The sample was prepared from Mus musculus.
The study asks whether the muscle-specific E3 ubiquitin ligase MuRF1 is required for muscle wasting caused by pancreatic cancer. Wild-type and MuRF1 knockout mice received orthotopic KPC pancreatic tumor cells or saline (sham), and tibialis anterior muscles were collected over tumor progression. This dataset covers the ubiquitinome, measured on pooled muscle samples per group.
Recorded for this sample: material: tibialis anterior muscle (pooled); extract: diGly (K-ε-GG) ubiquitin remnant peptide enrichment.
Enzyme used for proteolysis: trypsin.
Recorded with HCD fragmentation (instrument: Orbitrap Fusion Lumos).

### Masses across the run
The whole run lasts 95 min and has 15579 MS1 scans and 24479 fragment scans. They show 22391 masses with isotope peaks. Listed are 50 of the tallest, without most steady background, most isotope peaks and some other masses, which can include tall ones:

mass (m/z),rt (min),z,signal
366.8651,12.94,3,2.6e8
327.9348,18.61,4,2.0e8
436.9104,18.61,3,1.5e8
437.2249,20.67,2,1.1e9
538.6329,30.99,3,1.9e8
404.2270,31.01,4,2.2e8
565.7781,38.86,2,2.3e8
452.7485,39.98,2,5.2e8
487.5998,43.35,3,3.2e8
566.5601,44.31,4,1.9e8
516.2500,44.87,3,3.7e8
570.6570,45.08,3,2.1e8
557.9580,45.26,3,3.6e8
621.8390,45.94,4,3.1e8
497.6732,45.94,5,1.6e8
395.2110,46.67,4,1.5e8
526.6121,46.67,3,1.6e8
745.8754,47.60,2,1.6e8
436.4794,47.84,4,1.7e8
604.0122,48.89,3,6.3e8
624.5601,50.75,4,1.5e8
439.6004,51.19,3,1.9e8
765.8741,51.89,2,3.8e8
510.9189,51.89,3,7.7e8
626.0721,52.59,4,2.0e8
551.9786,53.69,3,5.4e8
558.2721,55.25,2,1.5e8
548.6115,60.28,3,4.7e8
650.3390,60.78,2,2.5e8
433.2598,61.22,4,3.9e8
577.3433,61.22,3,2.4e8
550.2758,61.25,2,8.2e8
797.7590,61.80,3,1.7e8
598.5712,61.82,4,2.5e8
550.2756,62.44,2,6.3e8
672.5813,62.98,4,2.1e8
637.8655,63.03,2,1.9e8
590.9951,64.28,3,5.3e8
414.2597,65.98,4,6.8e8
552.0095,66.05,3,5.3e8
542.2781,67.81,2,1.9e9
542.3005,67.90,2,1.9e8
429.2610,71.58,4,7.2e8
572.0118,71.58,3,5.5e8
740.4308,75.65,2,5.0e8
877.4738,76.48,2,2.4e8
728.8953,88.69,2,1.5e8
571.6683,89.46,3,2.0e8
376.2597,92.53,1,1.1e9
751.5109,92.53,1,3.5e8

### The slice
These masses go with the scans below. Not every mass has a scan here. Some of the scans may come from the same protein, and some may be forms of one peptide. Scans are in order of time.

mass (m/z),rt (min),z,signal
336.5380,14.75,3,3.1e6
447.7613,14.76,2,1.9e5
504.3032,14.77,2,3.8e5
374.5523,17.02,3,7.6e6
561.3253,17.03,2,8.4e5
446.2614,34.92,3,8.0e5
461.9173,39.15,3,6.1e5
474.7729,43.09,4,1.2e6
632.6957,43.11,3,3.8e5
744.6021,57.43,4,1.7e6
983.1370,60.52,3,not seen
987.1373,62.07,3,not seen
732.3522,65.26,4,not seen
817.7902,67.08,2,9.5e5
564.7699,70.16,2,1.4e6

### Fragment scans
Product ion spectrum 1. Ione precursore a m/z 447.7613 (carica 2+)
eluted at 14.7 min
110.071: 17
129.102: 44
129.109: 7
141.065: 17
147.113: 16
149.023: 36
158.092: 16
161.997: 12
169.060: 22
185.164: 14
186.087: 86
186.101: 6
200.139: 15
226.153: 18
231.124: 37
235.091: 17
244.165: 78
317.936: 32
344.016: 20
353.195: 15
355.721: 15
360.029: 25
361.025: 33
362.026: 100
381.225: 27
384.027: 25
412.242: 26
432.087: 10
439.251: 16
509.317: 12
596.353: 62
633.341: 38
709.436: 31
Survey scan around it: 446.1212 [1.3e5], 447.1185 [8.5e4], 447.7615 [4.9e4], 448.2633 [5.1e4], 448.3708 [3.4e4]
Candidates: {"ANLSKHPK": 0.99}
From: Creatine kinase M-type (Ckm, P07310)
Matched peaks: b2 = 186.087; y2 = 244.165; y5 = 596.353; y1-H2O = 129.102; b6-H2O = 633.341; y6 = 709.436; y3 = 381.225; y7++ = 412.242; b2-NH3 = 169.060; y2-H2O = 226.153; imm H = 110.071; a2 = 158.092; y1 = 147.113; precursor-NH3++ = 439.251; int SKH = 353.195; y4 = 509.317

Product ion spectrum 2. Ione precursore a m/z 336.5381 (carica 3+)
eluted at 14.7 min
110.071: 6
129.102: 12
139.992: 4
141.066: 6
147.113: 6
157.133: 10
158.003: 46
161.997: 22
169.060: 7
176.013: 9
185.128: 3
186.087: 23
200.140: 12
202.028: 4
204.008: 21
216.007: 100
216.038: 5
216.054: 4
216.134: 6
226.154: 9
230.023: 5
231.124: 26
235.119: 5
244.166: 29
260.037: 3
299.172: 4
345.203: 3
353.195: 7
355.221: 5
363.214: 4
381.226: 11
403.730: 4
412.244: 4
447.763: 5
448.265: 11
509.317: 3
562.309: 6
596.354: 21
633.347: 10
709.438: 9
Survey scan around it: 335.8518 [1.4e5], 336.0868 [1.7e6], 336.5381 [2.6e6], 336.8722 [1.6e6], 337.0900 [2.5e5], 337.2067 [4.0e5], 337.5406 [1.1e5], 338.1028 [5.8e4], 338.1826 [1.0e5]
Relative to scan 1, this peptide measures about 113.08 Da heavier. The two peak together, so the shorter may have broken off the longer in the ion source. Recurring here: that scan's y1, y2, y3, y4, y5, y6 and y7++. Moved by the same mass: scan 1's b2 to 299.172 (b3 here).
Candidates: {"LANLSKHPK": 0.99}
From: Creatine kinase M-type (Ckm, P07310)
Matched peaks: y2 = 244.166; y5 = 596.354; y1-H2O = 129.102; y3 = 381.226; a2 = 157.133; y2-H2O = 226.154; y6 = 709.438; int SKH = 353.195; y1 = 147.113; imm H = 110.071; y8++ = 447.763; y6++ = 355.221; y7++ = 412.244; y3-H2O = 363.214; y7-NH3++ = 403.730; b3 = 299.172; b2 = 185.128; y4 = 509.317

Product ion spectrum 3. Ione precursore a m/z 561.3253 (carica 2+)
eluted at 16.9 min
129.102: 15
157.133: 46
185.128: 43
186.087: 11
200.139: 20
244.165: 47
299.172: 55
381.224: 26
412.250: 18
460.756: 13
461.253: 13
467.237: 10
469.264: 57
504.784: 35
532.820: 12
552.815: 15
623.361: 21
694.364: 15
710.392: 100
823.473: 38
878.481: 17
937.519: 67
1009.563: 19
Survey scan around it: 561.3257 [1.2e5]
Compared with scan 2, the neutral mass is about 114.04 Da heavier. The peaks in common include that scan's b2, b3, y2 and y3. Moved by the same mass, divided by the ion's charge: scan 2's y4 to 623.361, y5 to 710.392, y6 to 823.473, y7++ to 469.264, y8++ to 504.784.
Candidates: {"LANLSK(gg)HPK": 0.99}
From: Creatine kinase M-type (Ckm, P07310)
Matched peaks: y5 = 710.392; y7 = 937.519; y7++ = 469.264; b3 = 299.172; y2 = 244.165; a2 = 157.133; b2 = 185.128; y6 = 823.473; y8++ = 504.784; y3 = 381.224; y4 = 623.361; b4 = 412.250; b7 = 878.481; y1-H2O = 129.102; precursor-NH3++ = 552.815; y7-NH3++ iso1 = 461.253; y7-NH3++ = 460.756; int AN = 186.087; int SK(gg)H = 467.237

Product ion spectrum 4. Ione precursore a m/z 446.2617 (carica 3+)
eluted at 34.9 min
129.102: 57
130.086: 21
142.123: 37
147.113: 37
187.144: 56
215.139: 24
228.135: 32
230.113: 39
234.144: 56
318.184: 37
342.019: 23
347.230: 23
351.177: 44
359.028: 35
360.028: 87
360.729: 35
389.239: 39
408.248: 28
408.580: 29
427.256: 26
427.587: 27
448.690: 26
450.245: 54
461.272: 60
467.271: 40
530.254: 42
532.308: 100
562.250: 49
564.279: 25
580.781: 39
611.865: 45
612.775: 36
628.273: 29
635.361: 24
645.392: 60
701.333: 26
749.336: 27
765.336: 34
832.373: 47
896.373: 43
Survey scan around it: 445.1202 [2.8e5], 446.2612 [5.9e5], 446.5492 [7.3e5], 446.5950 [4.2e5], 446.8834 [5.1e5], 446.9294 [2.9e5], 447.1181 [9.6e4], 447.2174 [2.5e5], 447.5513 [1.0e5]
Candidates: {"GGVHVK(gg)LANLSK": 0.99}
From: Creatine kinase M-type (Ckm, P07310)
Matched peaks: y5 = 532.308; y4 = 461.272; y6 = 645.392; y1-H2O = 129.102; y2 = 234.144; b5 = 450.245; y10++ = 611.865; b4 = 351.177; y1 = 147.113; y10+++ iso1 = 408.580; y10+++ = 408.248; y11+++ iso1 = 427.587; y11+++ = 427.256; y3 = 347.230; y1-NH3 = 130.086

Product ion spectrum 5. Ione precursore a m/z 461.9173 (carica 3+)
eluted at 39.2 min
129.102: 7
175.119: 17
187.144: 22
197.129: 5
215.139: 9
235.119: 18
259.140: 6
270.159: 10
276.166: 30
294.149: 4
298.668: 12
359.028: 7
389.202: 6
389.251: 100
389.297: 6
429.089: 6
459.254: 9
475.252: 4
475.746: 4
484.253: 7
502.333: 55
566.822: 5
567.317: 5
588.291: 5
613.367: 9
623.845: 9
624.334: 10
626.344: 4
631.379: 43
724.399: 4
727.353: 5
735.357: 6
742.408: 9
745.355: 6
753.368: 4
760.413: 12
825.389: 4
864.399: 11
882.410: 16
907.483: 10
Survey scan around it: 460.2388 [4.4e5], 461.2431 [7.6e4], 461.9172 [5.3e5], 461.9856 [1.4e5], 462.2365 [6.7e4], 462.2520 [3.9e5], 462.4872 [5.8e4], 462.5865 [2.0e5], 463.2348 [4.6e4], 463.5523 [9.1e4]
Candidates: {"HPK(gg)FEEILTR": 0.99}
From: Creatine kinase M-type (Ckm, P07310)
Matched peaks: y3 = 389.251; y4 = 502.333; y5 = 631.379; y2 = 276.166; int LT-CO = 187.144; b2 = 235.119; y1 = 175.119; b6 = 882.410; y6 = 760.413; b6-H2O = 864.399; y7 = 907.483; b4 = 624.334; y6-H2O = 742.408; int LT = 215.139; y9++ = 623.845; b3-H2O = 459.254; y5-H2O = 613.367; y2-NH3 = 259.140; b5-H2O = 735.357; int PK(gg)FEE = 745.355; int LT-H2O = 197.129; b5 = 753.368

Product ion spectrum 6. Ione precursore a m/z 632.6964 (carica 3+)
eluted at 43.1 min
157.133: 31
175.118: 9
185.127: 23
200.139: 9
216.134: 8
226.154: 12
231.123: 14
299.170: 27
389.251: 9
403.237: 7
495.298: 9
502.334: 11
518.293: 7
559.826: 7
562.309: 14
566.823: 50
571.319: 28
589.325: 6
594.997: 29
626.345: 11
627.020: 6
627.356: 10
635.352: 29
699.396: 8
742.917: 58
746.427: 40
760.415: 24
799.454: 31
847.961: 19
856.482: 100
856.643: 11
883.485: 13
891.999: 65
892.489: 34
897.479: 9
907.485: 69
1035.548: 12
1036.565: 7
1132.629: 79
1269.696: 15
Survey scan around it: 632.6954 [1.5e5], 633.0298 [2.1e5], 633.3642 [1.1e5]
Against scan 2, the neutral mass is about 888.47 Da heavier. Shared peaks include scan 2's b2 and b3. Moved by the same mass, divided by the ion's charge: that scan's y2 to 1132.629 (y9 here), y3 to 1269.696 (y10 here), y6++ to 799.454 (y13++ here), y7++ to 856.482 (y14++ here), y8++ to 891.999 (y15++ here).
Candidates: {"LANLSKHPKFEEILTR": 0.99}
From: Creatine kinase M-type (Ckm, P07310)
Matched peaks: y14++ = 856.482; y9 = 1132.629; y7 = 907.485; y15++ = 891.999; y12++ = 742.917; y9++ = 566.823; b7-H2O = 746.427; y13++ = 799.454; a2 = 157.133; y10++ = 635.352; y15+++ = 594.997; y14+++ = 571.319; b3 = 299.170; y6 = 760.415; b2 = 185.127; y14-NH3++ = 847.961; y10 = 1269.696; y15-NH3++ = 883.485; int PK = 226.154; y10-H2O++ = 626.345; y4 = 502.334; precursor-NH3+++ iso1 = 627.356; y1 = 175.118; y3 = 389.251; b9++ = 495.298; y11++ = 699.396; int SK = 216.134; b10-H2O++ = 559.826; y8++ = 518.293; precursor-NH3+++ = 627.020

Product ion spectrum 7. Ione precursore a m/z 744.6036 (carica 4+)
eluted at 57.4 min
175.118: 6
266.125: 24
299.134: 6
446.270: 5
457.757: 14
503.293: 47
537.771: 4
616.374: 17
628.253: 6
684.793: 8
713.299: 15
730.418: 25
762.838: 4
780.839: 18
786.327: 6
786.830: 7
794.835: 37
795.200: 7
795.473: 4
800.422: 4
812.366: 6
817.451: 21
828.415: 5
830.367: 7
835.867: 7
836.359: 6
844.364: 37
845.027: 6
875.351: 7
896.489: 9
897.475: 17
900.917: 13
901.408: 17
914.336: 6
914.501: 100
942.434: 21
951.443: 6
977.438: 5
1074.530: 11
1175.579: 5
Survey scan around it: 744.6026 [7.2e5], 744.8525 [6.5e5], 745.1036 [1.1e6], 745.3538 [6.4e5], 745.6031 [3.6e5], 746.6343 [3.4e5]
Candidates: {"AGHPFM(ox)W(diox)NEHLGYVLTC(cam)PSNLGTGLR": 0.70, "AGHP(ox)FMW(diox)NEHLGYVLTC(cam)PSNLGTGLR": 0.15, "none of these": 0.15}
Positional isomers that this scan does not fully resolve.
From: Creatine kinase M-type (Ckm, P07310)
Matched peaks under the best match: y9 = 914.501; y5 = 503.293; b14++ = 844.364; b13++ = 794.835; y7 = 730.418; b3 = 266.125; b16-H2O++ = 942.434; y8 = 817.451; y9-NH3 = 897.475; y6 = 616.374; b12++ = 713.299; y9++ = 457.757; b15++ = 900.917; y10 = 1074.530; y9-H2O = 896.489; b11++ = 684.793; b7 = 875.351; b14-NH3++ = 835.867; b13-NH3++ iso1 = 786.830; b10++ = 628.253; b13-NH3++ = 786.327; int PSN = 299.134; y1 = 175.118; b16++ = 951.443; y4 = 446.270; y11 = 1175.579; y10++ = 537.771; y8-NH3 = 800.422

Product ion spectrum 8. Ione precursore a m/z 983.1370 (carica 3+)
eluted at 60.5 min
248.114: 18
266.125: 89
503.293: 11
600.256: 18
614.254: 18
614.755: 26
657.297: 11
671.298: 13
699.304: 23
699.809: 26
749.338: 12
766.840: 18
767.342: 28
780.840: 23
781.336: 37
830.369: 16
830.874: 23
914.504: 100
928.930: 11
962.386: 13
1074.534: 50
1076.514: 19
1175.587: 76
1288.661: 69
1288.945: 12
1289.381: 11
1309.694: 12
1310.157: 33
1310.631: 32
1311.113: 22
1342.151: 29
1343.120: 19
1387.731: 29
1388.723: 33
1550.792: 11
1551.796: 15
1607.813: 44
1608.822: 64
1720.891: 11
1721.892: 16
Candidates: {"AGHPFM(ox)W(kyn)NEHLGYVLTC(cam)PSNLGTGLR": 0.30, "none of these": 0.70}
From: Creatine kinase M-type (Ckm, P07310), if the peptide is right
Matched peaks: y9 = 914.504; b3 = 266.125; y11 = 1175.587; y12 = 1288.661; y15 iso1 = 1608.822; y10 = 1074.534; y15 = 1607.813; b13++ iso1 = 781.336; y13 iso1 = 1388.723; y13 = 1387.731; b10++ iso1 = 614.755; b12++ iso1 = 699.809; b13++ = 780.840; b12++ = 699.304; b14++ iso1 = 830.874; b3-H2O = 248.114; b10++ = 614.254; y16 iso1 = 1721.892; b14++ = 830.369; y14 iso1 = 1551.796; y14 = 1550.792; b16-NH3++ = 928.930; y5 = 503.293; y16 = 1720.891

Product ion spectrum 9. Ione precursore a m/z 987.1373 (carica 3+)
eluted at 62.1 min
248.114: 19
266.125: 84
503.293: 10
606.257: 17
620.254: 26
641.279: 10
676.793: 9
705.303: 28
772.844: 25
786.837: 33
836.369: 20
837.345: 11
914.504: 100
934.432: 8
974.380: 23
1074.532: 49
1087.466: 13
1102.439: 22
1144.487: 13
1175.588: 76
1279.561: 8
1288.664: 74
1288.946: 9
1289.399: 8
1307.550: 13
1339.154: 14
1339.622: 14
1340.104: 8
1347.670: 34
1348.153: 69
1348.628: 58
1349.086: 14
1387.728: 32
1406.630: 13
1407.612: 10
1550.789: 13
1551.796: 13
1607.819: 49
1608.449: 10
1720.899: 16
Candidates: {"AGHPFMW(diox)NEHLGYVLTC(cam)PSNLGTGLR": 0.35, "none of these": 0.65}
From: Creatine kinase M-type (Ckm, P07310), if the peptide is right
Matched peaks: y9 = 914.504; b3 = 266.125; y11 = 1175.588; y12 = 1288.664; y15 = 1607.819; y10 = 1074.532; b13++ = 786.837; y13 = 1387.728; b12++ = 705.303; b10++ = 620.254; b9 = 1102.439; b14++ = 836.369; b3-H2O = 248.114; y16 = 1720.899; y14 iso1 = 1551.796; y14 = 1550.789; y5 = 503.293; b6 = 641.279; b11++ = 676.793; b16-H2O++ = 934.432

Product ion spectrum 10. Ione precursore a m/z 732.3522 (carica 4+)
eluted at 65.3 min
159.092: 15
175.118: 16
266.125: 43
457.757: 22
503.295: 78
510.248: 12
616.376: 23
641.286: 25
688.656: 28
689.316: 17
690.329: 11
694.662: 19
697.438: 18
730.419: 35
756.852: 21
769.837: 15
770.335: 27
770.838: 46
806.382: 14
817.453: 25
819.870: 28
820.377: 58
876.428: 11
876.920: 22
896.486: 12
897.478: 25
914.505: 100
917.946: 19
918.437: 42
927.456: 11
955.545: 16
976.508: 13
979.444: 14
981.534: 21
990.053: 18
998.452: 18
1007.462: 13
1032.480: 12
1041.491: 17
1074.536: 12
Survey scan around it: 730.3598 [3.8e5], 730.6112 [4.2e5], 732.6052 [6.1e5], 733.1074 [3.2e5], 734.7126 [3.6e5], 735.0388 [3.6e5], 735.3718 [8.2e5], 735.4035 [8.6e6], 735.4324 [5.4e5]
Candidates: {"AGHPFMW(ox)N(-nh3)EHLGYVLTC(cam)PSNLGTGLR": 0.25, "AGHPFM(ox)WN(-nh3)EHLGYVLTC(cam)PSNLGTGLR": 0.10, "none of these": 0.65}
Positional isomers that this scan does not fully resolve.
From: Creatine kinase M-type (Ckm, P07310), if the peptide is right
Matched peaks under the best match: y9 = 914.505; y5 = 503.295; b13++ iso1 = 770.838; b3 = 266.125; y7 = 730.419; b14++ = 819.870; b13++ = 770.335; y8 = 817.453; b6 = 641.286; y9-NH3 = 897.478; y6 = 616.376; y9++ = 457.757; y1 = 175.118; imm W = 159.092; y21+++ = 806.382; y10 = 1074.536; y9-H2O = 896.486; b5 = 510.248

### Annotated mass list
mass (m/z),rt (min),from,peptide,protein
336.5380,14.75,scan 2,LANLSKHPK,Ckm
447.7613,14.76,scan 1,ANLSKHPK,Ckm
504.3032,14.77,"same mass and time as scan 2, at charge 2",LANLSKHPK,Ckm
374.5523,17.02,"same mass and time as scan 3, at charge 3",LANLSK(gg)HPK,Ckm
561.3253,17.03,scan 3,LANLSK(gg)HPK,Ckm
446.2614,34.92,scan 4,GGVHVK(gg)LANLSK,Ckm
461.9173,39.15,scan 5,HPK(gg)FEEILTR,Ckm
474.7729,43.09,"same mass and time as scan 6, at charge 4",LANLSKHPKFEEILTR,Ckm
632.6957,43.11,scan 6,LANLSKHPKFEEILTR,Ckm
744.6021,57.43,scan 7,AGHPFM(ox)W(diox)NEHLGYVLTC(cam)PSNLGTGLR (site uncertain),Ckm
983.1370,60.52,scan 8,AGHPFM(ox)W(kyn)NEHLGYVLTC(cam)PSNLGTGLR (only a guess),"Ckm, if the peptide is right"
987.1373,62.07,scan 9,AGHPFMW(diox)NEHLGYVLTC(cam)PSNLGTGLR (only a guess),"Ckm, if the peptide is right"
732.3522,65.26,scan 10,AGHPFMW(ox)N(-nh3)EHLGYVLTC(cam)PSNLGTGLR (only a guess),"Ckm, if the peptide is right"
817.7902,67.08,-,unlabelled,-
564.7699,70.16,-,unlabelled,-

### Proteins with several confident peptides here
- Scans 1, 2, 3, 4, 5, 6 and 7: 6 peptides of Creatine kinase M-type (Ckm, P07310). These scans cover residues 267-314 of its 381 residues. Scans 8, 9 and 10 may belong here too.